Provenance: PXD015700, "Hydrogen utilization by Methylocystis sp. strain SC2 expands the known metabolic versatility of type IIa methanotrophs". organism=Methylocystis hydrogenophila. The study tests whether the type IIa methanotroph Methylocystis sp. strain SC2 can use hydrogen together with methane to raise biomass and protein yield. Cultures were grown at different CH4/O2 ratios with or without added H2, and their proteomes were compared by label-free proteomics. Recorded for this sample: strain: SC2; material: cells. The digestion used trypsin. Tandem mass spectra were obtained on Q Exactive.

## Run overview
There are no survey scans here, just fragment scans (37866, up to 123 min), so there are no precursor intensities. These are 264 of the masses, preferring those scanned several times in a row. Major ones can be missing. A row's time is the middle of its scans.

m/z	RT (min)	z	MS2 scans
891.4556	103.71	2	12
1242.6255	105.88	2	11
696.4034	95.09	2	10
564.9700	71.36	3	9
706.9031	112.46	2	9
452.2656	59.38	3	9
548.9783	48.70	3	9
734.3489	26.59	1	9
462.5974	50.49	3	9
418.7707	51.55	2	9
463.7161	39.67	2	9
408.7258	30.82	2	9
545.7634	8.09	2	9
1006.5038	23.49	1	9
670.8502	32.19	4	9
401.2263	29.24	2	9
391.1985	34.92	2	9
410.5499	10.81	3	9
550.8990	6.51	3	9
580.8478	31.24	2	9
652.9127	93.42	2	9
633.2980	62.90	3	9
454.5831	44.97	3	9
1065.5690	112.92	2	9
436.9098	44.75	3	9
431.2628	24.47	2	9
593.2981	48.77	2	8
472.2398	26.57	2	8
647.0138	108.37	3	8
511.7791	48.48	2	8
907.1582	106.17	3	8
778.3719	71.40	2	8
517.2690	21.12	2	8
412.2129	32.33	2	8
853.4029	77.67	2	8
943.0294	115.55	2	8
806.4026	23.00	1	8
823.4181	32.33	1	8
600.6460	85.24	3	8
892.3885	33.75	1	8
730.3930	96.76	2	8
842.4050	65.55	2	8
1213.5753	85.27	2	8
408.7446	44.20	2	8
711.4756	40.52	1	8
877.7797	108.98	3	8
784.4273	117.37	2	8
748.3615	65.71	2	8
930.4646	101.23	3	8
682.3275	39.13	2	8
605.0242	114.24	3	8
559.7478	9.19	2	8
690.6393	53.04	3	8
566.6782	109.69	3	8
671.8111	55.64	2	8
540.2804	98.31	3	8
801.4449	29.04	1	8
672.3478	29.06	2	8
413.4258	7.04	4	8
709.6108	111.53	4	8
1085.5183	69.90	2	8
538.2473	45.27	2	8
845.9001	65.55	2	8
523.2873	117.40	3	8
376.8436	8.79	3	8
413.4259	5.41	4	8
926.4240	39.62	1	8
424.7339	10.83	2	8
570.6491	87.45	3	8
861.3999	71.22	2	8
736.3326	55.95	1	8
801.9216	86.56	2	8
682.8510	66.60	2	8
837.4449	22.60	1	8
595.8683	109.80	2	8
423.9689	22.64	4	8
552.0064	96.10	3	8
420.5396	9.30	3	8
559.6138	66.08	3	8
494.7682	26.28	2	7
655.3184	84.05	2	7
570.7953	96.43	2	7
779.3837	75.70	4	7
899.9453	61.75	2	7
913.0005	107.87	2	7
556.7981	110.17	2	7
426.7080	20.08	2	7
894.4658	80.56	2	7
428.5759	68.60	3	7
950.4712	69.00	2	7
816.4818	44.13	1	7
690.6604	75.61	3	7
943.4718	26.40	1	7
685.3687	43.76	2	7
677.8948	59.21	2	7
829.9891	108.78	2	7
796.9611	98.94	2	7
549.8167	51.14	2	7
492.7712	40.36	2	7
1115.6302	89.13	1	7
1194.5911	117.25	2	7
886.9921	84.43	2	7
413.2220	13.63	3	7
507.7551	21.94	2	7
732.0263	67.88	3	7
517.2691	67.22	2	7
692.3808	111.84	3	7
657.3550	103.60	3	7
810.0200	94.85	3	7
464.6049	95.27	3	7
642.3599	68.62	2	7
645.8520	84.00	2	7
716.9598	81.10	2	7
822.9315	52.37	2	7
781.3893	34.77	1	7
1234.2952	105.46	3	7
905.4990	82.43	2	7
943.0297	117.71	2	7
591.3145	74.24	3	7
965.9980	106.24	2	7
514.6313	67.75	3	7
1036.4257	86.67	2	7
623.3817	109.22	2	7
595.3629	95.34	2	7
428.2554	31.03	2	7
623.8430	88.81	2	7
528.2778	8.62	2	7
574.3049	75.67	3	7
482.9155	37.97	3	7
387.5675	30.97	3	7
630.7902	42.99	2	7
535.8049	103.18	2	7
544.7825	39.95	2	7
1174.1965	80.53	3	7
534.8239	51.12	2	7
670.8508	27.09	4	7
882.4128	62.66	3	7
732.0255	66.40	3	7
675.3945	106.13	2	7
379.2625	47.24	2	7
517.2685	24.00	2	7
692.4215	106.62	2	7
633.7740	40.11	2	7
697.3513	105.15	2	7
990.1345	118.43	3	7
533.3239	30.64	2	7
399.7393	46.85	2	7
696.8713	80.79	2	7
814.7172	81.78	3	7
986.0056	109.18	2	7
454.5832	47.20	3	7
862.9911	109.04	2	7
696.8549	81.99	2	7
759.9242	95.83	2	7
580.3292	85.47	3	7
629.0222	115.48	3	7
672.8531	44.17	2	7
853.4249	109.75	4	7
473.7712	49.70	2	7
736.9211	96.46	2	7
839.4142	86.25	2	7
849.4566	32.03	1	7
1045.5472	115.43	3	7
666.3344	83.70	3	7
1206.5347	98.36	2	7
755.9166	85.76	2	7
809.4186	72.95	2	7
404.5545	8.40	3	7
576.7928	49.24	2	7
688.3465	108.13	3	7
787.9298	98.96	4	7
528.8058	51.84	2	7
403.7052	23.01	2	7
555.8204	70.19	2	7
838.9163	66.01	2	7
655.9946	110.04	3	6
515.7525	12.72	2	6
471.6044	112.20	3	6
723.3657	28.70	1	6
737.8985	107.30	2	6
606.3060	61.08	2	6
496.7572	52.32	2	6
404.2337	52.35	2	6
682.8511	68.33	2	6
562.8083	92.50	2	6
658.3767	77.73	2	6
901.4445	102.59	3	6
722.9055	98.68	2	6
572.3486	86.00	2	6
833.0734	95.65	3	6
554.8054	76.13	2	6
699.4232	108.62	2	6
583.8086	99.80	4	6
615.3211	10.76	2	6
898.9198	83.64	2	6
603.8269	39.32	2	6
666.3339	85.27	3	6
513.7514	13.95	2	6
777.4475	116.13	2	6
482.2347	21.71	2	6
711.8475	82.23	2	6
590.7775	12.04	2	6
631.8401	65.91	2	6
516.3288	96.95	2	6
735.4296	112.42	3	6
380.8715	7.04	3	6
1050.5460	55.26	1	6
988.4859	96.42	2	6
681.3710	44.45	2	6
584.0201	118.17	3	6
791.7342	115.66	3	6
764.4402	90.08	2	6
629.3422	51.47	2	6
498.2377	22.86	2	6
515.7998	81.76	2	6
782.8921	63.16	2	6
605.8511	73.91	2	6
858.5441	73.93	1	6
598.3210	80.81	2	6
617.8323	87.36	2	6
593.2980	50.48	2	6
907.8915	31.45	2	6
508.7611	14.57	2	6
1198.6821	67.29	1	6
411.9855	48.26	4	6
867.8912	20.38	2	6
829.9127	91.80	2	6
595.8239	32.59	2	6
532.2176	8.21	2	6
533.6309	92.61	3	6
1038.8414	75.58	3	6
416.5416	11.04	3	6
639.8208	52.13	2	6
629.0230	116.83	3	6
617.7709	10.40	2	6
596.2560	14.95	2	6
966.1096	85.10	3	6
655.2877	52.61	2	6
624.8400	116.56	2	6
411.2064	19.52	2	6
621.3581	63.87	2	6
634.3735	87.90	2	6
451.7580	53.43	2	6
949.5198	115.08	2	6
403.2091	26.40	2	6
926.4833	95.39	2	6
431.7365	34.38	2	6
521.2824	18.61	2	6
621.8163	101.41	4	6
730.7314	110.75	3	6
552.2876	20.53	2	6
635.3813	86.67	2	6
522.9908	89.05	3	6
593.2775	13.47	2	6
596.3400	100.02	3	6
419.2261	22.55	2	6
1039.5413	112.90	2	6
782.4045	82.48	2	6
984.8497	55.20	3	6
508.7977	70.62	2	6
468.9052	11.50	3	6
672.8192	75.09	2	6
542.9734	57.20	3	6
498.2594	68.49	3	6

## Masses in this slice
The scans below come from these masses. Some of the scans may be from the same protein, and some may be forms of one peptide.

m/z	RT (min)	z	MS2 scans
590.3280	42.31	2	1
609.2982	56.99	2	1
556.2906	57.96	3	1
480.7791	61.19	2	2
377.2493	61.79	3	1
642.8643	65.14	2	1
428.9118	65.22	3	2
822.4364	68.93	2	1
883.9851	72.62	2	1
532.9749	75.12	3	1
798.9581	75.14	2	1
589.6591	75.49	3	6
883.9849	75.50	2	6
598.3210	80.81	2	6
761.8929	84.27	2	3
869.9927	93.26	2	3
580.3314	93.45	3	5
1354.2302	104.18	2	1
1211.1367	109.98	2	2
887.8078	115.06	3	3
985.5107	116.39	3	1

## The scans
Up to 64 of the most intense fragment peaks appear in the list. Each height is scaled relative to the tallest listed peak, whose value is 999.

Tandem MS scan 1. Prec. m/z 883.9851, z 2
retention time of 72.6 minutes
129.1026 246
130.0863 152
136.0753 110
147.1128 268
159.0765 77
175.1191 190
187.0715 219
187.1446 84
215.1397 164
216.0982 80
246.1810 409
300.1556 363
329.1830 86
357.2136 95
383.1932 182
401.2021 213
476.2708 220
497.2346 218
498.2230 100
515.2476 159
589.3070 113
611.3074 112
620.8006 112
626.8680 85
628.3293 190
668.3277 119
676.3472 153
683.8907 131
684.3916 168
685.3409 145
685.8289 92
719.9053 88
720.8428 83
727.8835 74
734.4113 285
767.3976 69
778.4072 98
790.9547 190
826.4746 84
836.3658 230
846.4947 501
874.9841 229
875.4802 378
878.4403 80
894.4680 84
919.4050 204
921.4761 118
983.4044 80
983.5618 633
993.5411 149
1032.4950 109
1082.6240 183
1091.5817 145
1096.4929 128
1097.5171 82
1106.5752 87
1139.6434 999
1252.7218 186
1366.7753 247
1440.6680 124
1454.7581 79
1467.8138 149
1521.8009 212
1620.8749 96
Peak identities: 147.1128 is y1; 246.1810 is y2; 476.2708 is y4; 846.4947 is y8; 983.5618 is y9; 1082.6240 is y10; 1139.6434 is y11; 1252.7218 is y12; 626.8680 is y12(2+); 1366.7753 is y13; 683.8907 is y13(2+); 1467.8138 is y14; 734.4113 is y14(2+); 790.9547 is y15(2+); 826.4746 is y16(2+); 187.0715 is b2; 300.1556 is b3; 401.2021 is b4; 515.2476 is b5; 628.3293 is b6; 921.4761 is b9; 1091.5817 is b11; 1521.8009 is b15; 1620.8749 is b16; 129.1026 is y1-H2O; 130.0863 is y1-NH3; 357.2136 is y3-H2O; 383.1932 is b4-H2O; 497.2346 is b5-H2O; 498.2230 is b5-NH3; 611.3074 is b6-NH3; 668.3277 is b7-NH3; 767.3976 is b8-NH3; 159.0765 is a2; 874.9841 is precursor-H2O(2+); 875.4802 is precursor-NH3(2+); 187.1446 is int LT-CO; 215.1397 is int LT; 216.0982 is int TN; 329.1830 is int LTN; 684.3916 is y13(2+) iso1
Best match: DALTNIGVHGLTVTEVK (99%)
Protein: Nitrogen regulatory protein P-II (glnK_1, A0A9W6LRZ1, Methylocystis echinoides)

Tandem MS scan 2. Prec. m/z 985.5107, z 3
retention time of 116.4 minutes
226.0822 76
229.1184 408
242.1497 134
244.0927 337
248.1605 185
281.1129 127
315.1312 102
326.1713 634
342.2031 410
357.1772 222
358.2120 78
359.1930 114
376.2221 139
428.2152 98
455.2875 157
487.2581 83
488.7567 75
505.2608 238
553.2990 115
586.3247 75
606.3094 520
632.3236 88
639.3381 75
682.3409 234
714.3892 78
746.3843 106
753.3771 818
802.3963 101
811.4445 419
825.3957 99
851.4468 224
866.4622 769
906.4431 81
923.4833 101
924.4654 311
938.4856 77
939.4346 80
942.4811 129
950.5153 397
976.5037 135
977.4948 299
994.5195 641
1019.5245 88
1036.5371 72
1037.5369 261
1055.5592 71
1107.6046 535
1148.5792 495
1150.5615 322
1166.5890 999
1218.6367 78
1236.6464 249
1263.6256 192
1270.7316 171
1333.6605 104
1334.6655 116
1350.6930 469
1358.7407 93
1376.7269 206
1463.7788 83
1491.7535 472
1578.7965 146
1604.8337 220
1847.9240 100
Peak identities: -
Best match: not identified

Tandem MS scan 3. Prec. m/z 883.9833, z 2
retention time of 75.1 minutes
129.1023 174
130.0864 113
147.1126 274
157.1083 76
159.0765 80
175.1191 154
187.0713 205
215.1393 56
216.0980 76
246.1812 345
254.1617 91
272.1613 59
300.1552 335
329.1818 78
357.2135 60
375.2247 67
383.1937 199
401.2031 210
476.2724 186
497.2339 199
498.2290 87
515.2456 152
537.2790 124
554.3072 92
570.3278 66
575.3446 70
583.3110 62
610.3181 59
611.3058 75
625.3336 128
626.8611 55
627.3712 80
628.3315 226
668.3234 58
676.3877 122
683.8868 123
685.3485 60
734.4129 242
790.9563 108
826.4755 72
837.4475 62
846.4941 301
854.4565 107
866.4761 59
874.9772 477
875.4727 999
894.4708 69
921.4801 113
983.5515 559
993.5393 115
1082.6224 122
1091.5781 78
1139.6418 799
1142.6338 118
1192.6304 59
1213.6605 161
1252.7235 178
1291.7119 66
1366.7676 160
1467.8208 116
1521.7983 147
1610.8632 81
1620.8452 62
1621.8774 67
The same precursor as scan 1, but 2 min later. Shared peaks include that scan's y12, y12(2+), y13, y13(2+), y14, y14(2+), y15(2+) and y16(2+).
Peak identities: 147.1126 is y1; 246.1812 is y2; 375.2247 is y3; 476.2724 is y4; 575.3446 is y5; 676.3877 is y6; 846.4941 is y8; 983.5515 is y9; 1082.6224 is y10; 1139.6418 is y11; 570.3278 is y11(2+); 1252.7235 is y12; 626.8611 is y12(2+); 1366.7676 is y13; 683.8868 is y13(2+); 1467.8208 is y14; 734.4129 is y14(2+); 790.9563 is y15(2+); 826.4755 is y16(2+); 187.0713 is b2; 300.1552 is b3; 401.2031 is b4; 515.2456 is b5; 628.3315 is b6; 685.3485 is b7; 921.4801 is b9; 1091.5781 is b11; 1192.6304 is b12; 1291.7119 is b13; 1521.7983 is b15; 1620.8452 is b16; 129.1023 is y1-H2O; 130.0864 is y1-NH3; 357.2135 is y3-H2O; 383.1937 is b4-H2O; 497.2339 is b5-H2O; 610.3181 is b6-H2O; 611.3058 is b6-NH3; 668.3234 is b7-NH3; 159.0765 is a2; 272.1613 is a3; 874.9772 is precursor-H2O(2+); 875.4727 is precursor-NH3(2+); 215.1393 is int LT; 216.0980 is int TN; 329.1818 is int LTN
Best match: DALTNIGVHGLTVTEVK (99%)
Protein: Nitrogen regulatory protein P-II (glnK_1, A0A9W6LRZ1, Methylocystis echinoides)

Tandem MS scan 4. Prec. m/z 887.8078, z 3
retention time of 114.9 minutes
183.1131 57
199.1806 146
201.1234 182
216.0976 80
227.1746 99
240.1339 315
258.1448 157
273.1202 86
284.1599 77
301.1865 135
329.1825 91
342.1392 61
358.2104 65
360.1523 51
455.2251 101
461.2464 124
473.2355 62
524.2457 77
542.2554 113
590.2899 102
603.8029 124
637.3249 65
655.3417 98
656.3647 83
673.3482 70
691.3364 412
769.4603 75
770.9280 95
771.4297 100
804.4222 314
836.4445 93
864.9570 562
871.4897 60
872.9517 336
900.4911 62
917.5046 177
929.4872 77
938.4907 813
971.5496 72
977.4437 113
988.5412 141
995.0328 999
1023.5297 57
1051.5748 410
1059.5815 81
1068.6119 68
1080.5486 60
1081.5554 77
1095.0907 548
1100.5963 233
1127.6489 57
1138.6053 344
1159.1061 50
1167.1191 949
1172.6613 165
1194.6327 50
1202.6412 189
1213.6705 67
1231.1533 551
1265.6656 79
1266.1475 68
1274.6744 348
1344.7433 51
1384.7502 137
Peak identities: -
Best match: no reliable match

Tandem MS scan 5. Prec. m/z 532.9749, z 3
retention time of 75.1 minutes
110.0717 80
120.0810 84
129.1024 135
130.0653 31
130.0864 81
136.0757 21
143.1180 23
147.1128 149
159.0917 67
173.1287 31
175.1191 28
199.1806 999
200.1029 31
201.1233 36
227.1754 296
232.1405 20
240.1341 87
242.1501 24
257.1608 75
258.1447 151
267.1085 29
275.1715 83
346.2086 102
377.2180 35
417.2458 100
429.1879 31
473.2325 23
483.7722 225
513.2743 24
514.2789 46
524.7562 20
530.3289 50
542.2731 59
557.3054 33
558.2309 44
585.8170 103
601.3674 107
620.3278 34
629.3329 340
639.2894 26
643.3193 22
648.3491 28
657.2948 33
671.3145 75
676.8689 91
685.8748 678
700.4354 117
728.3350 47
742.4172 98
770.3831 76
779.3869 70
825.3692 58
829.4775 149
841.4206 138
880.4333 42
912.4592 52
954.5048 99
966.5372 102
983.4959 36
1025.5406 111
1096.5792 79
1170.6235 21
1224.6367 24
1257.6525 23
Peak identities: 147.1128 is y1; 275.1715 is y2; 346.2086 is y3; 417.2458 is y4; 530.3289 is y5; 601.3674 is y6; 700.4354 is y7; 829.4775 is y8; 966.5372 is y9; 483.7722 is y9(2+); 557.3054 is y10(2+); 1170.6235 is y11; 585.8170 is y11(2+); 1257.6525 is y12; 629.3329 is y12(2+); 685.8748 is y13(2+); 742.4172 is y14(2+); 227.1754 is b2; 129.1024 is y1-H2O; 130.0864 is y1-NH3; 257.1608 is y2-H2O; 258.1447 is y2-NH3; 1096.5792 is y10-NH3; 620.3278 is y12-H2O(2+); 676.8689 is y13-H2O(2+); 199.1806 is a2; 173.1287 is int LS-CO; 200.1029 is int AQ; 201.1233 is int LS; 267.1085 is int HE; 429.1879 is int SGFH; 110.0717 is imm H; 120.0810 is imm F
Best match: LILSGFHEVALAAQK (99%)
Protein: Ferredoxin--NADP reductase (F7D13_10415, A0ABX6EJ75, Methylocystis rosea)

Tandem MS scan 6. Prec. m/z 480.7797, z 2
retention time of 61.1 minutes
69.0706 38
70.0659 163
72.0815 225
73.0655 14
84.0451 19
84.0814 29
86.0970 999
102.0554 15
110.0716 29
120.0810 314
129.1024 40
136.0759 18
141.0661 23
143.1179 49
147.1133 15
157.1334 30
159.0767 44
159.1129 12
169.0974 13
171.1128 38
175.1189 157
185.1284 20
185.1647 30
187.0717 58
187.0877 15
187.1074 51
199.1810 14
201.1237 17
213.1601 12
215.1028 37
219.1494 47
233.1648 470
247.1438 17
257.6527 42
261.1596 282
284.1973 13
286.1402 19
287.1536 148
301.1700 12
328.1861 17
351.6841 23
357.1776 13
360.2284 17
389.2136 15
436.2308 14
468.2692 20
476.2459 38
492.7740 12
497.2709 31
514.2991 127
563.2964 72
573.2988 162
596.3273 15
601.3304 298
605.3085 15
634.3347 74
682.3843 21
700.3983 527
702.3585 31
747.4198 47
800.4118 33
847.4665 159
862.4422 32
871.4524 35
Peak identities: 175.1189 is y1; 514.2991 is y4; 257.6527 is y4(2+); 601.3304 is y5; 301.1700 is y5(2+); 700.3983 is y6; 847.4665 is y7; 261.1596 is b2; 360.2284 is b3; 497.2709 is y4-NH3; 682.3843 is y6-H2O; 233.1648 is a2; 159.1129 is int VS-CO; 169.0974 is int VS-H2O; 187.1074 is int VS; 219.1494 is int FV-CO; 247.1438 is int FV; 70.0659 is imm P; 72.0815 is imm V; 84.0451 is imm E-H2O; 86.0970 is imm L/I; 102.0554 is imm E; 120.0810 is imm F
Best match: IFVSPLER (98%)
Protein: Nitrogen regulatory protein P-II (glnK_1, A0A9W6LRZ1, Methylocystis echinoides)

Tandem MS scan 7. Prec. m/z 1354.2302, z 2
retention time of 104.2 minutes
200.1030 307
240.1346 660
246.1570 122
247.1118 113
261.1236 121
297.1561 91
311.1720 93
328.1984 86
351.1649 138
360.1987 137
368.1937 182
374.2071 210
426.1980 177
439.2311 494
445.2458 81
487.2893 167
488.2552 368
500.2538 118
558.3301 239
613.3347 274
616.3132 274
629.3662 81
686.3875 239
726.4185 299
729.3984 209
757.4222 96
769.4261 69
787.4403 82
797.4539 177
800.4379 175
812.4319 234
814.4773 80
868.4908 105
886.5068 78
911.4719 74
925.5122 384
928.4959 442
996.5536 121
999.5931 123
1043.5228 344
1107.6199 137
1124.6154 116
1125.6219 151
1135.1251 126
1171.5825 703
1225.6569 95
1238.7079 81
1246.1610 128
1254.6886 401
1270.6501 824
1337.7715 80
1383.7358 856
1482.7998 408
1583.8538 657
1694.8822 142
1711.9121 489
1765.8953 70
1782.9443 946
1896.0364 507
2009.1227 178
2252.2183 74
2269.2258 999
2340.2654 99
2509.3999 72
Peak identities: 246.1570 is y2; 360.1987 is y3; 488.2552 is y5; 616.3132 is y6; 729.3984 is y7; 800.4379 is y8; 928.4959 is y9; 1043.5228 is y10; 1171.5825 is y11; 1270.6501 is y12; 1383.7358 is y13; 1482.7998 is y14; 1583.8538 is y15; 1711.9121 is y16; 1782.9443 is y17; 1896.0364 is y18; 2009.1227 is y19; 2269.2258 is y21; 1135.1251 is y21(2+); 2340.2654 is y22; 1254.6886 is y24(2+); 200.1030 is b2; 297.1561 is b3; 368.1937 is b4; 439.2311 is b5; 812.4319 is b8; 925.5122 is b9; 996.5536 is b10; 1124.6154 is b11; 1225.6569 is b12; 911.4719 is y9-NH3; 1694.8822 is y16-NH3; 2252.2183 is y21-NH3; 1246.1610 is y24-NH3(2+); 351.1649 is b4-NH3; 240.1346 is int PAA; 261.1236 is int PY; 374.2071 is int PYL; 445.2458 is int APYL; 487.2893 is int PYLL; 500.2538 is int PAAPY; 558.3301 is int PYLLA; 613.3347 is int PAAPYL; 686.3875 is int PYLLAQ; 1125.6219 is b11 iso1
Best match: AQPAAPYLLAQTVIVQDQALQGANAR (99%)
Protein: DUF2076 domain-containing protein (EHO51_07965, A0A3G8M6B8, Methylocystis rosea)

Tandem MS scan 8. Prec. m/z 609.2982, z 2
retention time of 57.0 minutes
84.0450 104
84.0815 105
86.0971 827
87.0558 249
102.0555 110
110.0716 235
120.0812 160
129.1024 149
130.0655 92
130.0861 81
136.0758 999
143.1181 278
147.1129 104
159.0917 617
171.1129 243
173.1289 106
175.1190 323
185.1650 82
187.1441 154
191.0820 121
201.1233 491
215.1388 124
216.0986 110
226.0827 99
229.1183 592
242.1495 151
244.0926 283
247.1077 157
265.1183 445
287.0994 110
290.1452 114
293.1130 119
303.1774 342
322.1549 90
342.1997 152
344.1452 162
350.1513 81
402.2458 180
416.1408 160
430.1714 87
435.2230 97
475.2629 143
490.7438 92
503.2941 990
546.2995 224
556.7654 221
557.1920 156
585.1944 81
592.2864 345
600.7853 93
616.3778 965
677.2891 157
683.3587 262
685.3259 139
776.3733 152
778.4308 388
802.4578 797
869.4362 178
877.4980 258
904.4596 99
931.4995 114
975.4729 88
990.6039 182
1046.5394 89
Peak identities: 175.1190 is y1; 303.1774 is y3; 402.2458 is y4; 503.2941 is y5; 616.3778 is y6; 802.4578 is y7; 931.4995 is y8; 287.0994 is b3; 416.1408 is b4; 585.1944 is b5-NH3; 600.7853 is precursor-NH3(2+); 430.1714 is int NEW; 84.0450 is imm E-H2O; 86.0971 is imm L/I; 87.0558 is imm N; 102.0555 is imm E; 159.0917 is imm W
Best match: GDNEWITVGAR (99%)
Protein: Gamma carbonic anhydrase family protein (F7D13_13890, A0ABX6EK10, Methylocystis rosea)

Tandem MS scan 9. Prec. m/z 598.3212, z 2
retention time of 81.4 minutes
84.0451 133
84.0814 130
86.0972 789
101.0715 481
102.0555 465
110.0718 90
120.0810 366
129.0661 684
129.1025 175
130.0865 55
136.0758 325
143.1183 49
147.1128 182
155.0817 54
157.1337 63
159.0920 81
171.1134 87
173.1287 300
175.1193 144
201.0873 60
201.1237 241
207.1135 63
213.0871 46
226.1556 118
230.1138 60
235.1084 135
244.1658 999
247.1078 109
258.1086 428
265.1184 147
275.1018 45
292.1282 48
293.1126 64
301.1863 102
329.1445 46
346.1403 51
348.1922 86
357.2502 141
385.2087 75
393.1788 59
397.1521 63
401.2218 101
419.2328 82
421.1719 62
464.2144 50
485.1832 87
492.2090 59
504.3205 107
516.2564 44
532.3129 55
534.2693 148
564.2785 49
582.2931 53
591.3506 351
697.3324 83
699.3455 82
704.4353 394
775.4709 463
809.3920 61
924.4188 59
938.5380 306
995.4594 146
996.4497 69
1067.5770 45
Peak identities: 147.1128 is y1; 244.1658 is y2; 357.2502 is y3; 504.3205 is y4; 591.3506 is y5; 704.4353 is y6; 775.4709 is y7; 938.5380 is y8; 1067.5770 is y9; 129.0661 is b2; 258.1086 is b3; 421.1719 is b4; 492.2090 is b5; 129.1025 is y1-H2O; 130.0865 is y1-NH3; 226.1556 is y2-H2O; 101.0715 is a2; 230.1138 is a3; 393.1788 is a4; 464.2144 is a5; 173.1287 is int IS-CO; 201.0873 is int AE; 201.1237 is int IS; 207.1135 is int YA-CO; 235.1084 is int YA; 265.1184 is int EY-CO; 275.1018 is int EY-H2O; 293.1126 is int EY; 348.1922 is int YAI; 84.0451 is imm E-H2O; 84.0814 is imm K-NH3; 86.0972 is imm L/I; 102.0555 is imm E; 120.0810 is imm F; 136.0758 is imm Y
Best match: GAEYAISFLPK (99%)
Protein: Nitrogen regulatory protein P-II (glnK_1, A0A9W6LRZ1, Methylocystis echinoides)

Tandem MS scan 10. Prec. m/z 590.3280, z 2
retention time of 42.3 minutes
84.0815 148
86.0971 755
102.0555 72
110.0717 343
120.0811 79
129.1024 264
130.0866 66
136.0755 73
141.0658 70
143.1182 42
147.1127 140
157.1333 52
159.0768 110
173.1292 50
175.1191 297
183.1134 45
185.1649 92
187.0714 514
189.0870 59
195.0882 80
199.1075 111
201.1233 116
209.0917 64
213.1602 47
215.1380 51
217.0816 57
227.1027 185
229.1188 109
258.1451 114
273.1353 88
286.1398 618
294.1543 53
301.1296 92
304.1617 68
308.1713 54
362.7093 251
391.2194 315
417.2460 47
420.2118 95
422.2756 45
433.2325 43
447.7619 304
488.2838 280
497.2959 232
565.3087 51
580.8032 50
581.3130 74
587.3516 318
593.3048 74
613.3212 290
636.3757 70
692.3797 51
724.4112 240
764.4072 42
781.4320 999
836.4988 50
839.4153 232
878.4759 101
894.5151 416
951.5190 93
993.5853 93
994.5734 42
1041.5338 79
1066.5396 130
Peak identities: 175.1191 is y1; 304.1617 is y2; 417.2460 is y3; 488.2838 is y4; 587.3516 is y5; 724.4112 is y6; 362.7093 is y6(2+); 781.4320 is y7; 391.2194 is y7(2+); 894.5151 is y8; 447.7619 is y8(2+); 993.5853 is y9; 497.2959 is y9(2+); 187.0714 is b2; 286.1398 is b3; 593.3048 is b6; 692.3797 is b7; 764.4072 is y7-NH3; 159.0768 is a2; 258.1451 is a3; 565.3087 is a6; 185.1649 is int VI-CO; 195.0882 is int GH; 201.1233 is int EV-CO; 213.1602 is int VI; 229.1188 is int EV; 294.1543 is int GHV; 308.1713 is int IGH; 86.0971 is imm L/I; 102.0555 is imm E; 110.0717 is imm H
Best match: GEVIGHVALER (99%)
Protein: N-acetyltransferase domain-containing protein (F7D13_15055, A0ABX6EMX8, Methylocystis rosea)

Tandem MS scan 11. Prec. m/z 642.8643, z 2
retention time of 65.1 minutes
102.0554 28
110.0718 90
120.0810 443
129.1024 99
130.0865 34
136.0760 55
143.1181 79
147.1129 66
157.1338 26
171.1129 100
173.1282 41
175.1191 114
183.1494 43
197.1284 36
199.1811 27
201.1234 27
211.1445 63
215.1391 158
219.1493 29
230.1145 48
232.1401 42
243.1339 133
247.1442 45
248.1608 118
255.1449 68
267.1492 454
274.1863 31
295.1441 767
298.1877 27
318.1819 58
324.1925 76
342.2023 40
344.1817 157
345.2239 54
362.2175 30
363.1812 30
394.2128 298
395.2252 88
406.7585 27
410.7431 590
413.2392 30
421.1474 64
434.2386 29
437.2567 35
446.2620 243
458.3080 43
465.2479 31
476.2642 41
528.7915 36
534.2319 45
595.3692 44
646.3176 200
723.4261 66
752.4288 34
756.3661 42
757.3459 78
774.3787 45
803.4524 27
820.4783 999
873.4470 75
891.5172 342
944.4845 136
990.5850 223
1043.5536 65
Peak identities: 175.1191 is y1; 232.1401 is y2; 345.2239 is y3; 458.3080 is y4; 595.3692 is y5; 723.4261 is y7; 362.2175 is y7(2+); 820.4783 is y8; 410.7431 is y8(2+); 891.5172 is y9; 446.2620 is y9(2+); 990.5850 is y10; 295.1441 is b2; 394.2128 is b3; 465.2479 is b4; 803.4524 is y8-NH3; 267.1492 is a2; 437.2567 is a4; 143.1181 is int VA-CO; 171.1129 is int VA; 219.1493 is int FV-CO; 247.1442 is int FV; 318.1819 is int FVA; 476.2642 is int PGAHI; 110.0718 is imm H; 120.0810 is imm F
Best match: FFVAPGAHIIGR (99%)
Protein: Gamma carbonic anhydrase family protein (F7D13_13890, A0ABX6EK10, Methylocystis rosea)

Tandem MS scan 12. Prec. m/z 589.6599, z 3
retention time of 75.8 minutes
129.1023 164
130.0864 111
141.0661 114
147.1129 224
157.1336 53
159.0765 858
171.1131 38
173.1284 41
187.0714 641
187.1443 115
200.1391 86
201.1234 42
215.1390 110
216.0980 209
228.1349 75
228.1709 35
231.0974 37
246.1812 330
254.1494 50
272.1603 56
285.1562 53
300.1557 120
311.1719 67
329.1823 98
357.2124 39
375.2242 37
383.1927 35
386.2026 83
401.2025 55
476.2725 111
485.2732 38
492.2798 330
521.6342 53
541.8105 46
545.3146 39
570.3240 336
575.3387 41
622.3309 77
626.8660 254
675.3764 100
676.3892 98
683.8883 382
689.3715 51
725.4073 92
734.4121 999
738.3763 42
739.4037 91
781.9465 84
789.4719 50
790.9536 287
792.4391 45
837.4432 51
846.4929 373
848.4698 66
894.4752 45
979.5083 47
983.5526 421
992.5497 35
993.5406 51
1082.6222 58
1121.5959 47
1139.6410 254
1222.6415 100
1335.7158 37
The same neutral mass as scan 1, at another charge, but 3 min later. Recurring here: scan 1's y8, y9, y10, y11, y12(2+), y13(2+), y14(2+) and y15(2+).
Peak identities: 147.1129 is y1; 246.1812 is y2; 375.2242 is y3; 476.2725 is y4; 575.3387 is y5; 676.3892 is y6; 789.4719 is y7; 846.4929 is y8; 983.5526 is y9; 492.2798 is y9(2+); 1082.6222 is y10; 541.8105 is y10(2+); 1139.6410 is y11; 570.3240 is y11(2+); 626.8660 is y12(2+); 683.8883 is y13(2+); 734.4121 is y14(2+); 790.9536 is y15(2+); 187.0714 is b2; 300.1557 is b3; 401.2025 is b4; 129.1023 is y1-H2O; 130.0864 is y1-NH3; 228.1709 is y2-H2O; 357.2124 is y3-H2O; 675.3764 is y13-NH3(2+); 725.4073 is y14-H2O(2+); 781.9465 is y15-H2O(2+); 383.1927 is b4-H2O; 159.0765 is a2; 272.1603 is a3; 171.1131 is int IG; 173.1284 is int TV-CO; 187.1443 is int LT-CO; 200.1391 is int NI-CO; 201.1234 is int TV; 215.1390 is int LT; 216.0980 is int TN; 228.1349 is int NI; 231.0974 is int TE; 285.1562 is int NIG; 311.1719 is int LTN-H2O; 329.1823 is int LTN; 386.2026 is int TNIG
Best match: DALTNIGVHGLTVTEVK (99%)
Protein: Nitrogen regulatory protein P-II (glnK_1, A0A9W6LRZ1, Methylocystis echinoides)

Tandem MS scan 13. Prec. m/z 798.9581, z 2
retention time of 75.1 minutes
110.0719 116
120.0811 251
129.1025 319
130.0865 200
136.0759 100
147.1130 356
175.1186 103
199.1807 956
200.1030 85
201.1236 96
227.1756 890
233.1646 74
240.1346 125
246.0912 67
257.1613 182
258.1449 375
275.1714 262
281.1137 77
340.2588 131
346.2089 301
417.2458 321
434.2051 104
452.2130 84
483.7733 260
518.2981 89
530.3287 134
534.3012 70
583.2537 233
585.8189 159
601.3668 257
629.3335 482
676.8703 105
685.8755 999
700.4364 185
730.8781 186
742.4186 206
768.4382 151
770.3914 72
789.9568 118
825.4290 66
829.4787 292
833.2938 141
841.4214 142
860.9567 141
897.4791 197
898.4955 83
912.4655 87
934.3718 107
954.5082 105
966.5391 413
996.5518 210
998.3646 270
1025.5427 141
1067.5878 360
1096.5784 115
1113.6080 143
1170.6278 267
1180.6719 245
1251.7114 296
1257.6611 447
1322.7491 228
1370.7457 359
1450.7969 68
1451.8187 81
The same neutral mass as scan 5, at another charge and at about the same time. Shared peaks include that scan's y9, y9(2+), y11, y11(2+), y12, y12(2+), y13(2+) and y14(2+).
Peak identities: 147.1130 is y1; 275.1714 is y2; 346.2089 is y3; 417.2458 is y4; 530.3287 is y5; 601.3668 is y6; 700.4364 is y7; 829.4787 is y8; 966.5391 is y9; 483.7733 is y9(2+); 1113.6080 is y10; 1170.6278 is y11; 585.8189 is y11(2+); 1257.6611 is y12; 629.3335 is y12(2+); 1370.7457 is y13; 685.8755 is y13(2+); 742.4186 is y14(2+); 227.1756 is b2; 340.2588 is b3; 768.4382 is b7; 897.4791 is b8; 996.5518 is b9; 1067.5878 is b10; 534.3012 is b10(2+); 1180.6719 is b11; 1251.7114 is b12; 1322.7491 is b13; 1450.7969 is b14; 129.1025 is y1-H2O; 130.0865 is y1-NH3; 257.1613 is y2-H2O; 258.1449 is y2-NH3; 1096.5784 is y10-NH3; 676.8703 is y13-H2O(2+); 199.1807 is a2; 789.9568 is precursor-H2O(2+); 200.1030 is int AQ; 201.1236 is int LS; 110.0719 is imm H; 120.0811 is imm F
Best match: LILSGFHEVALAAQK (99%)
Protein: Ferredoxin--NADP reductase (F7D13_10415, A0ABX6EJ75, Methylocystis rosea)

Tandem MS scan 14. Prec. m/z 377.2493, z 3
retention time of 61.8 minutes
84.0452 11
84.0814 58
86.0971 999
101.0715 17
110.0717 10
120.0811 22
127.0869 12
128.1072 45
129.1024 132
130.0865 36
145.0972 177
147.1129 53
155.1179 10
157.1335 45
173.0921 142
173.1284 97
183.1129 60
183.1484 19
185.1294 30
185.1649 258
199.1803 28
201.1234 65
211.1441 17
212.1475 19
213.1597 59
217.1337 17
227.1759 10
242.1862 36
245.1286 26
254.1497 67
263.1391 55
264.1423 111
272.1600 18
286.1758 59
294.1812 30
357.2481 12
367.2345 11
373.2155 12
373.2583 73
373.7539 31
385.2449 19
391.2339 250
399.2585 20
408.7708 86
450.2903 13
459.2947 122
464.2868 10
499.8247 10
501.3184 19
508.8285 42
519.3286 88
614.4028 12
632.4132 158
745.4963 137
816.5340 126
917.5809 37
Peak identities: 147.1129 is y1; 294.1812 is y2; 391.2339 is y3; 519.3286 is y4; 632.4132 is y5; 745.4963 is y6; 816.5340 is y7; 408.7708 is y7(2+); 917.5809 is y8; 459.2947 is y8(2+); 508.8285 is y9(2+); 213.1597 is b2; 385.2449 is b4; 129.1024 is y1-H2O; 130.0865 is y1-NH3; 501.3184 is y4-H2O; 450.2903 is y8-H2O(2+); 499.8247 is y9-H2O(2+); 367.2345 is b4-H2O; 185.1649 is a2; 357.2481 is a4; 145.0972 is int TA-CO; 157.1335 is int AI-CO; 173.0921 is int TA; 173.1284 is int VT-CO; 183.1129 is int VT-H2O; 185.1294 is int AI; 199.1803 is int II-CO; 201.1234 is int VT; 217.1337 is int PF-CO; 227.1759 is int II; 242.1862 is int IK; 245.1286 is int PF; 254.1497 is int VTA-H2O; 272.1600 is int VTA; 286.1758 is int TAI; 399.2585 is int TAII; 84.0814 is imm K-NH3; 86.0971 is imm L/I; 120.0811 is imm F
Best match: IVTAIIKPFK (99%)
Protein: Nitrogen regulatory protein P-II (glnK_1, A0A9W6LRZ1, Methylocystis echinoides)

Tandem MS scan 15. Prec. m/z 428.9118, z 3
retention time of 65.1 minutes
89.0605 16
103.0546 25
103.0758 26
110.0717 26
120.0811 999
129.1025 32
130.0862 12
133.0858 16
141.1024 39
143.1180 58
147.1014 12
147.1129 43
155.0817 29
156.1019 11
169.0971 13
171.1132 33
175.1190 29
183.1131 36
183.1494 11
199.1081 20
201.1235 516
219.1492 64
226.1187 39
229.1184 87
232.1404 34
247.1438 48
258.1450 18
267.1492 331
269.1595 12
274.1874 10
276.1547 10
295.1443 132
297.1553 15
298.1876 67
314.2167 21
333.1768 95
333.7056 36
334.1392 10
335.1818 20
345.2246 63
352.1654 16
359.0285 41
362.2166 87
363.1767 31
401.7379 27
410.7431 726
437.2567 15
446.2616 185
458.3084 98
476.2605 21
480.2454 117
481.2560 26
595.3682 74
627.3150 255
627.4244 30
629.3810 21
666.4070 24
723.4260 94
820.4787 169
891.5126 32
The same neutral mass as scan 11, in a different charge state and at about the same time. Shared peaks include that scan's y4, y5, y7, y7(2+), y8, y8(2+), y9 and y9(2+).
Peak identities: 175.1190 is y1; 232.1404 is y2; 345.2246 is y3; 458.3084 is y4; 595.3682 is y5; 298.1876 is y5(2+); 666.4070 is y6; 333.7056 is y6(2+); 723.4260 is y7; 362.2166 is y7(2+); 820.4787 is y8; 410.7431 is y8(2+); 891.5126 is y9; 446.2616 is y9(2+); 295.1443 is b2; 267.1492 is a2; 141.1024 is int AP-CO; 143.1180 is int VA-CO; 155.0817 is int PG; 169.0971 is int AP; 171.1132 is int VA; 219.1492 is int FV-CO; 226.1187 is int APG; 247.1438 is int FV; 297.1553 is int APGA; 363.1767 is int PGAH; 476.2605 is int PGAHI; 110.0717 is imm H; 120.0811 is imm F
Best match: FFVAPGAHIIGR (99%)
Protein: Gamma carbonic anhydrase family protein (F7D13_13890, A0ABX6EK10, Methylocystis rosea)

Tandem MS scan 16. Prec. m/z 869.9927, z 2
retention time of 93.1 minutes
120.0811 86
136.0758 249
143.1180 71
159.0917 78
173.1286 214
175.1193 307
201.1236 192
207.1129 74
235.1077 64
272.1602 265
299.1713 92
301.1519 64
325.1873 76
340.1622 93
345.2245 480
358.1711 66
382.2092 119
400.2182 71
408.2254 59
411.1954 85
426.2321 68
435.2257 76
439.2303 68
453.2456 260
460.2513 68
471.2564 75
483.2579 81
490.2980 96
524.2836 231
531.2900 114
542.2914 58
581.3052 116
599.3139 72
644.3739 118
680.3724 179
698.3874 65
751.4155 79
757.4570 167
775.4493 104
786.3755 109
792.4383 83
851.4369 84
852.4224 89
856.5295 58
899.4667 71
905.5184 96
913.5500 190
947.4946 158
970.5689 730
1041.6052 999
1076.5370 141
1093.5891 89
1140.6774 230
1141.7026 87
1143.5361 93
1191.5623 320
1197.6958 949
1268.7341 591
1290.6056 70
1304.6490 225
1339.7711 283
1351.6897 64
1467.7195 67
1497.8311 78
Peak identities: 175.1193 is y1; 345.2245 is y3; 460.2513 is y4; 531.2900 is y5; 644.3739 is y6; 757.4570 is y7; 856.5295 is y8; 913.5500 is y9; 970.5689 is y10; 1041.6052 is y11; 1140.6774 is y12; 1197.6958 is y13; 1268.7341 is y14; 1339.7711 is y15; 1497.8311 is y17; 299.1713 is b4; 400.2182 is b5; 471.2564 is b6; 542.2914 is b7; 599.3139 is b8; 698.3874 is b9; 382.2092 is b5-H2O; 453.2456 is b6-H2O; 524.2836 is b7-H2O; 581.3052 is b8-H2O; 680.3724 is b9-H2O; 751.4155 is b10-H2O; 272.1602 is int LGT; 301.1519 is int GTAA
Best match: GALGTAAGVAGGVLLADGIR (99%)
Protein: DUF2076 domain-containing protein (EHO51_07965, A0A3G8M6B8, Methylocystis rosea)

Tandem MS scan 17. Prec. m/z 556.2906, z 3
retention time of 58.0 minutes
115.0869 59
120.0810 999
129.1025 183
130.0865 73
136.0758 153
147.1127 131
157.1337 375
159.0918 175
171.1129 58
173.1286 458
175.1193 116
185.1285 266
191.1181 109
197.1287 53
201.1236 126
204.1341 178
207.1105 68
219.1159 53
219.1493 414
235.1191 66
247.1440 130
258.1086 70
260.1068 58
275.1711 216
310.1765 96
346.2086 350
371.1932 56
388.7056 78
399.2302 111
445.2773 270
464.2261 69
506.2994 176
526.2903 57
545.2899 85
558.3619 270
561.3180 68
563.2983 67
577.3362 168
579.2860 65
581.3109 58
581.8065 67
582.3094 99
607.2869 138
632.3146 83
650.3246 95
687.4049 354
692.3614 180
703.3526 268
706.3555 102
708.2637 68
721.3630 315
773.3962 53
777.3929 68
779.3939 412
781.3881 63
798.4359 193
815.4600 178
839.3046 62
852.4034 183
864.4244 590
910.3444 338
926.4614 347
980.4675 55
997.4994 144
Peak identities: 147.1127 is y1; 204.1341 is y2; 275.1711 is y3; 346.2086 is y4; 445.2773 is y5; 558.3619 is y6; 687.4049 is y7; 815.4600 is y8; 464.2261 is b5; 563.2983 is b6; 650.3246 is b7; 721.3630 is b8; 852.4034 is b9; 980.4675 is b10; 129.1025 is y1-H2O; 130.0865 is y1-NH3; 798.4359 is y8-NH3; 399.2302 is y8-H2O(2+); 632.3146 is b7-H2O; 703.3526 is b8-H2O; 115.0869 is a2; 371.1932 is int QEL; 579.2860 is int PHSVSA
Best match: AAPHSVSAMQELVAAGK (99%)
Protein: Ferredoxin--NADP reductase (F7D13_10415, A0ABX6EJ75, Methylocystis rosea)
Likely interfering peptide: LAFSDAPVYK (2+), giving 185.1285 is b2; 310.1765 is y2; 506.2994 is y4; 577.3362 is y5; 692.3614 is y6; 779.3939 is y7; 926.4614 is y8; 997.4994 is y9

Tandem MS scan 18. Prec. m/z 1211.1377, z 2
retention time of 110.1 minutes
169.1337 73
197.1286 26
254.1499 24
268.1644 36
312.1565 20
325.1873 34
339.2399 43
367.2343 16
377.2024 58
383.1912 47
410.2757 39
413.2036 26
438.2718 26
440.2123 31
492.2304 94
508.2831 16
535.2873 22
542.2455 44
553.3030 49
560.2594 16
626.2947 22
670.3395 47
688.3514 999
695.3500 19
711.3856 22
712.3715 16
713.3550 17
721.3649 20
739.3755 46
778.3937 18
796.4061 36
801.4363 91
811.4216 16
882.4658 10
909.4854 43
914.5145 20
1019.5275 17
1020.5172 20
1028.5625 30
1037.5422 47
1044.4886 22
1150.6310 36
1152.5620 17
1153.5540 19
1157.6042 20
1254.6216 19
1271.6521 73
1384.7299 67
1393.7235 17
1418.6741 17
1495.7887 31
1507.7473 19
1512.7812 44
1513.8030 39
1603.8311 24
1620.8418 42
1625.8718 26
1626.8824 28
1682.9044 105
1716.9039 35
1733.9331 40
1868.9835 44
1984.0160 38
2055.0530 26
Peak identities: 377.2024 is y3; 492.2304 is y4; 688.3514 is y6; 801.4363 is y7; 914.5145 is y8; 1028.5625 is y9; 1157.6042 is y10; 1271.6521 is y11; 1384.7299 is y12; 1512.7812 is y13; 1625.8718 is y14; 1682.9044 is y15; 1868.9835 is y16; 1984.0160 is y17; 2055.0530 is y18; 268.1644 is b3; 367.2343 is b4; 438.2718 is b5; 553.3030 is b6; 739.3755 is b7; 796.4061 is b8; 909.4854 is b9; 1037.5422 is b10; 1150.6310 is b11; 1393.7235 is b13; 1507.7473 is b14; 1620.8418 is b15; 1733.9331 is b16; 670.3395 is y6-H2O; 1254.6216 is y11-NH3; 1495.7887 is y13-NH3; 535.2873 is b6-H2O; 721.3649 is b7-H2O; 778.3937 is b8-H2O; 1019.5275 is b10-H2O; 1020.5172 is b10-NH3; 1603.8311 is b15-NH3; 1716.9039 is b16-NH3; 339.2399 is a4; 410.2757 is a5; 711.3856 is a7; 169.1337 is int PV-CO; 197.1286 is int PV; 254.1499 is int GPV; 312.1565 is int PVD; 325.1873 is int GPVA; 383.1912 is int PVAD; 413.2036 is int PVDT; 542.2455 is int PVDTE; 626.2947 is int PVADWG; 1626.8824 is y14 iso1
Best match: LGPVADWGLQLNENLIPVDTEK (99%)
Protein: Ferredoxin--NADP reductase (F7D13_10415, A0ABX6EJ75, Methylocystis rosea)

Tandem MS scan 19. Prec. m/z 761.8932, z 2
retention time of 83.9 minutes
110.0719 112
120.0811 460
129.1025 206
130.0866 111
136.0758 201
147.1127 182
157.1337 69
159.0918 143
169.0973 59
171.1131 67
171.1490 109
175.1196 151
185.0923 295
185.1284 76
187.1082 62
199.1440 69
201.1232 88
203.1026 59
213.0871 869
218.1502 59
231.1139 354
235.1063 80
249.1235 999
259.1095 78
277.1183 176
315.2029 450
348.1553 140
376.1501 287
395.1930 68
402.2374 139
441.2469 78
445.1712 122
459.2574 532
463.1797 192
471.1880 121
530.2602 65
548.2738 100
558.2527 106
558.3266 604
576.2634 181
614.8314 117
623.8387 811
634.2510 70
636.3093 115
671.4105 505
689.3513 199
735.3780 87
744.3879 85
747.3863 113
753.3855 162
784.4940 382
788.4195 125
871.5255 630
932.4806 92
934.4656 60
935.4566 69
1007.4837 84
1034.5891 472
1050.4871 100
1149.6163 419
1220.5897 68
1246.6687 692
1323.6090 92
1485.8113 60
Peak identities: 147.1127 is y1; 218.1502 is y2; 315.2029 is y3; 402.2374 is y4; 459.2574 is y5; 558.3266 is y6; 671.4105 is y7; 784.4940 is y8; 871.5255 is y9; 1034.5891 is y10; 1149.6163 is y11; 1246.6687 is y12; 623.8387 is y12(2+); 277.1183 is b2; 129.1025 is y1-H2O; 130.0866 is y1-NH3; 201.1232 is y2-NH3; 441.2469 is y5-H2O; 614.8314 is y12-H2O(2+); 259.1095 is b2-H2O; 471.1880 is b4-H2O; 634.2510 is b5-H2O; 249.1235 is a2; 753.3855 is precursor-NH3(2+); 169.0973 is int PA; 185.0923 is int SP; 213.0871 is int PD; 376.1501 is int PDY; 463.1797 is int PDYS; 576.2634 is int PDYSL; 689.3513 is int PDYSLI; 120.0811 is imm F; 136.0758 is imm Y
Best match: EFPDYSLIVGSPAK (99%)
Protein: Gamma carbonic anhydrase family protein (F7D13_13890, A0ABX6EK10, Methylocystis rosea)

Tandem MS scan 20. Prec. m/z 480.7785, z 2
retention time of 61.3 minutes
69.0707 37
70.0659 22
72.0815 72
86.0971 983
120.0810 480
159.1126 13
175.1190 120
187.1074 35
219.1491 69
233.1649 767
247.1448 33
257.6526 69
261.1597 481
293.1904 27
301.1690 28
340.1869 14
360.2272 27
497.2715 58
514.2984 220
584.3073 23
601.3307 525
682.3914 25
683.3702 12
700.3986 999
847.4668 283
Same precursor as scan 6 and at about the same time. The peaks in common include that scan's b3, y1, y4, y4(2+), y5, y5(2+), y6 and y7.
Peak identities: 175.1190 is y1; 514.2984 is y4; 257.6526 is y4(2+); 601.3307 is y5; 301.1690 is y5(2+); 700.3986 is y6; 847.4668 is y7; 261.1597 is b2; 360.2272 is b3; 497.2715 is y4-NH3; 584.3073 is y5-NH3; 682.3914 is y6-H2O; 683.3702 is y6-NH3; 233.1649 is a2; 159.1126 is int VS-CO; 187.1074 is int VS; 219.1491 is int FV-CO; 247.1448 is int FV; 340.1869 is int PLE; 70.0659 is imm P; 72.0815 is imm V; 86.0971 is imm L/I; 120.0810 is imm F
Best match: IFVSPLER (99%)
Protein: Nitrogen regulatory protein P-II (glnK_1, A0A9W6LRZ1, Methylocystis echinoides)

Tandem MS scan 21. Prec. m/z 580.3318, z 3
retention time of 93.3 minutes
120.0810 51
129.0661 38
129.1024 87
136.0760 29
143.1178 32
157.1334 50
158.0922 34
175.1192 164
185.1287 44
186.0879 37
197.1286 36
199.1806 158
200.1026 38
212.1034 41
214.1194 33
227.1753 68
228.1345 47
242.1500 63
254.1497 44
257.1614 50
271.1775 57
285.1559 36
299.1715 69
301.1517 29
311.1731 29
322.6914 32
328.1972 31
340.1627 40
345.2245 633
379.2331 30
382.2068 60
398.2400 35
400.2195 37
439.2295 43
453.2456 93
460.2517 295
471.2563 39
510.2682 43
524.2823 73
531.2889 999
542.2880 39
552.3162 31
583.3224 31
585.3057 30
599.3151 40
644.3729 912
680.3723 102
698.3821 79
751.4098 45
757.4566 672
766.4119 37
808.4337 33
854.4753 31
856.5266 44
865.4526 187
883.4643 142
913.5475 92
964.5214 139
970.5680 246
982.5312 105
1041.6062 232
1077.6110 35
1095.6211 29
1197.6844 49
The same neutral mass as scan 16, at another charge and at about the same time. Recurring here: that scan's y4, y5, y6, y7, y8, y9, y10 and y11.
Peak identities: 175.1192 is y1; 345.2245 is y3; 460.2517 is y4; 531.2889 is y5; 644.3729 is y6; 322.6914 is y6(2+); 757.4566 is y7; 379.2331 is y7(2+); 856.5266 is y8; 913.5475 is y9; 970.5680 is y10; 1041.6062 is y11; 129.0661 is b2; 242.1500 is b3; 299.1715 is b4; 400.2195 is b5; 471.2563 is b6; 542.2880 is b7; 599.3151 is b8; 698.3821 is b9; 883.4643 is b12; 982.5312 is b13; 1095.6211 is b14; 158.0922 is y1-NH3; 271.1775 is y2-NH3; 328.1972 is y3-NH3; 382.2068 is b5-H2O; 453.2456 is b6-H2O; 524.2823 is b7-H2O; 680.3723 is b9-H2O; 751.4098 is b10-H2O; 808.4337 is b11-H2O; 865.4526 is b12-H2O; 964.5214 is b13-H2O; 1077.6110 is b14-H2O; 157.1334 is int AL-CO; 185.1287 is int AL; 186.0879 is int AGG; 199.1806 is int LL-CO; 200.1026 is int AAG; 214.1194 is int GGV; 227.1753 is int LL; 228.1345 is int AGV; 285.1559 is int GVAG; 301.1517 is int GTAA
Best match: GALGTAAGVAGGVLLADGIR (99%)
Protein: DUF2076 domain-containing protein (EHO51_07965, A0A3G8M6B8, Methylocystis rosea)

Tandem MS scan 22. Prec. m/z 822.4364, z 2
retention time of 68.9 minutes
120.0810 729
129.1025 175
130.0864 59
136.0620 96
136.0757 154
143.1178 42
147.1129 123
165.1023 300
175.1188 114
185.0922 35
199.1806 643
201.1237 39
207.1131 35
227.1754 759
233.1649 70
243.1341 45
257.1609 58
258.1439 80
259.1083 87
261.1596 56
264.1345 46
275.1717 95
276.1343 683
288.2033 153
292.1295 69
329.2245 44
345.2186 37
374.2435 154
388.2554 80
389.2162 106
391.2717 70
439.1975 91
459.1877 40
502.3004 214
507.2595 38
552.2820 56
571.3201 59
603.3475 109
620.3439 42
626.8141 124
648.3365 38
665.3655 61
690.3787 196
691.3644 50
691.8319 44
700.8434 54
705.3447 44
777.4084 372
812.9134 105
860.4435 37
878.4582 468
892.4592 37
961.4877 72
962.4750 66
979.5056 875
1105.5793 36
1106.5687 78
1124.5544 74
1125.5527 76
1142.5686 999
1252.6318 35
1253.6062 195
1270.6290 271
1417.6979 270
Peak identities: 147.1129 is y1; 275.1717 is y2; 388.2554 is y3; 603.3475 is y5; 690.3787 is y6; 777.4084 is y7; 878.4582 is y8; 979.5056 is y9; 1270.6290 is y11; 1417.6979 is y12; 227.1754 is b2; 374.2435 is b3; 502.3004 is b4; 665.3655 is b5; 1142.5686 is b10; 129.1025 is y1-H2O; 130.0864 is y1-NH3; 257.1609 is y2-H2O; 258.1439 is y2-NH3; 860.4435 is y8-H2O; 961.4877 is y9-H2O; 962.4750 is y9-NH3; 1253.6062 is y11-NH3; 626.8141 is y11-H2O(2+); 700.8434 is y12-NH3(2+); 648.3365 is b5-NH3; 1124.5544 is b10-H2O; 1125.5527 is b10-NH3; 199.1806 is a2; 233.1649 is int LF-CO; 261.1596 is int LF; 264.1345 is int QY-CO; 276.1343 is int FQ; 292.1295 is int QY; 389.2162 is int LFQ; 439.1975 is int FQY; 552.2820 is int LFQY; 120.0810 is imm F; 136.0757 is imm Y
Best match: LLFQYTTSSTNLQK (99%)
Protein: Ferredoxin--NADP reductase (F7D13_10415, A0ABX6EJ75, Methylocystis rosea)

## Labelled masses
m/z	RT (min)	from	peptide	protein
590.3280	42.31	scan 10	GEVIGHVALER	N-acetyltransferase domain-containing protein (A0ABX6EMX8)
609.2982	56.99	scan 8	GDNEWITVGAR	Gamma carbonic anhydrase family protein (A0ABX6EK10)
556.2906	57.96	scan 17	AAPHSVSAMQELVAAGK	Ferredoxin--NADP reductase (A0ABX6EJ75)
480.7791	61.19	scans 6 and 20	IFVSPLER	Nitrogen regulatory protein P-II (A0A9W6LRZ1)
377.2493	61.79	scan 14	IVTAIIKPFK	Nitrogen regulatory protein P-II (A0A9W6LRZ1)
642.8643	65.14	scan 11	FFVAPGAHIIGR	Gamma carbonic anhydrase family protein (A0ABX6EK10)
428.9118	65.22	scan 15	FFVAPGAHIIGR	Gamma carbonic anhydrase family protein (A0ABX6EK10)
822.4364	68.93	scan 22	LLFQYTTSSTNLQK	Ferredoxin--NADP reductase (A0ABX6EJ75)
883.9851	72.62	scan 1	DALTNIGVHGLTVTEVK	Nitrogen regulatory protein P-II (A0A9W6LRZ1)
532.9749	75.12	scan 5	LILSGFHEVALAAQK	Ferredoxin--NADP reductase (A0ABX6EJ75)
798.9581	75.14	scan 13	LILSGFHEVALAAQK	Ferredoxin--NADP reductase (A0ABX6EJ75)
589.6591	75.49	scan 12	DALTNIGVHGLTVTEVK	Nitrogen regulatory protein P-II (A0A9W6LRZ1)
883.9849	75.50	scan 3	DALTNIGVHGLTVTEVK	Nitrogen regulatory protein P-II (A0A9W6LRZ1)
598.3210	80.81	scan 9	GAEYAISFLPK	Nitrogen regulatory protein P-II (A0A9W6LRZ1)
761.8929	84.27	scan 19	EFPDYSLIVGSPAK	Gamma carbonic anhydrase family protein (A0ABX6EK10)
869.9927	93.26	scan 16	GALGTAAGVAGGVLLADGIR	DUF2076 domain-containing protein (A0A3G8M6B8)
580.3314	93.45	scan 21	GALGTAAGVAGGVLLADGIR	DUF2076 domain-containing protein (A0A3G8M6B8)
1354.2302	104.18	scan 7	AQPAAPYLLAQTVIVQDQALQGANAR	DUF2076 domain-containing protein (A0A3G8M6B8)
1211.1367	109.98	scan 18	LGPVADWGLQLNENLIPVDTEK	Ferredoxin--NADP reductase (A0ABX6EJ75)
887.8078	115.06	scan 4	unknown	-
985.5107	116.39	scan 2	unknown	-

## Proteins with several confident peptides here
- Scans 1, 3, 6, 9, 12, 14 and 20: 4 peptides of Nitrogen regulatory protein P-II (glnK_1, A0A9W6LRZ1, Methylocystis echinoides). These scans cover residues 3-12, 18-34, 48-58 and 91-98 of its 112 residues.
- Scans 5, 13, 17, 18 and 22: 4 peptides of Ferredoxin--NADP reductase (F7D13_10415, A0ABX6EJ75, Methylocystis rosea). These scans cover residues 198-214, 262-283, 306-320 and 331-344 of its 349 residues.
- Scans 7, 16 and 21: 2 peptides of DUF2076 domain-containing protein (EHO51_07965, A0A3G8M6B8, Methylocystis rosea). These scans cover residues 38-63 and 144-163 of its 246 residues.
- Scans 8, 11, 15 and 19: 3 peptides of Gamma carbonic anhydrase family protein (F7D13_13890, A0ABX6EK10, Methylocystis rosea). These scans cover residues 19-30, 47-57 and 128-141 of its 176 residues.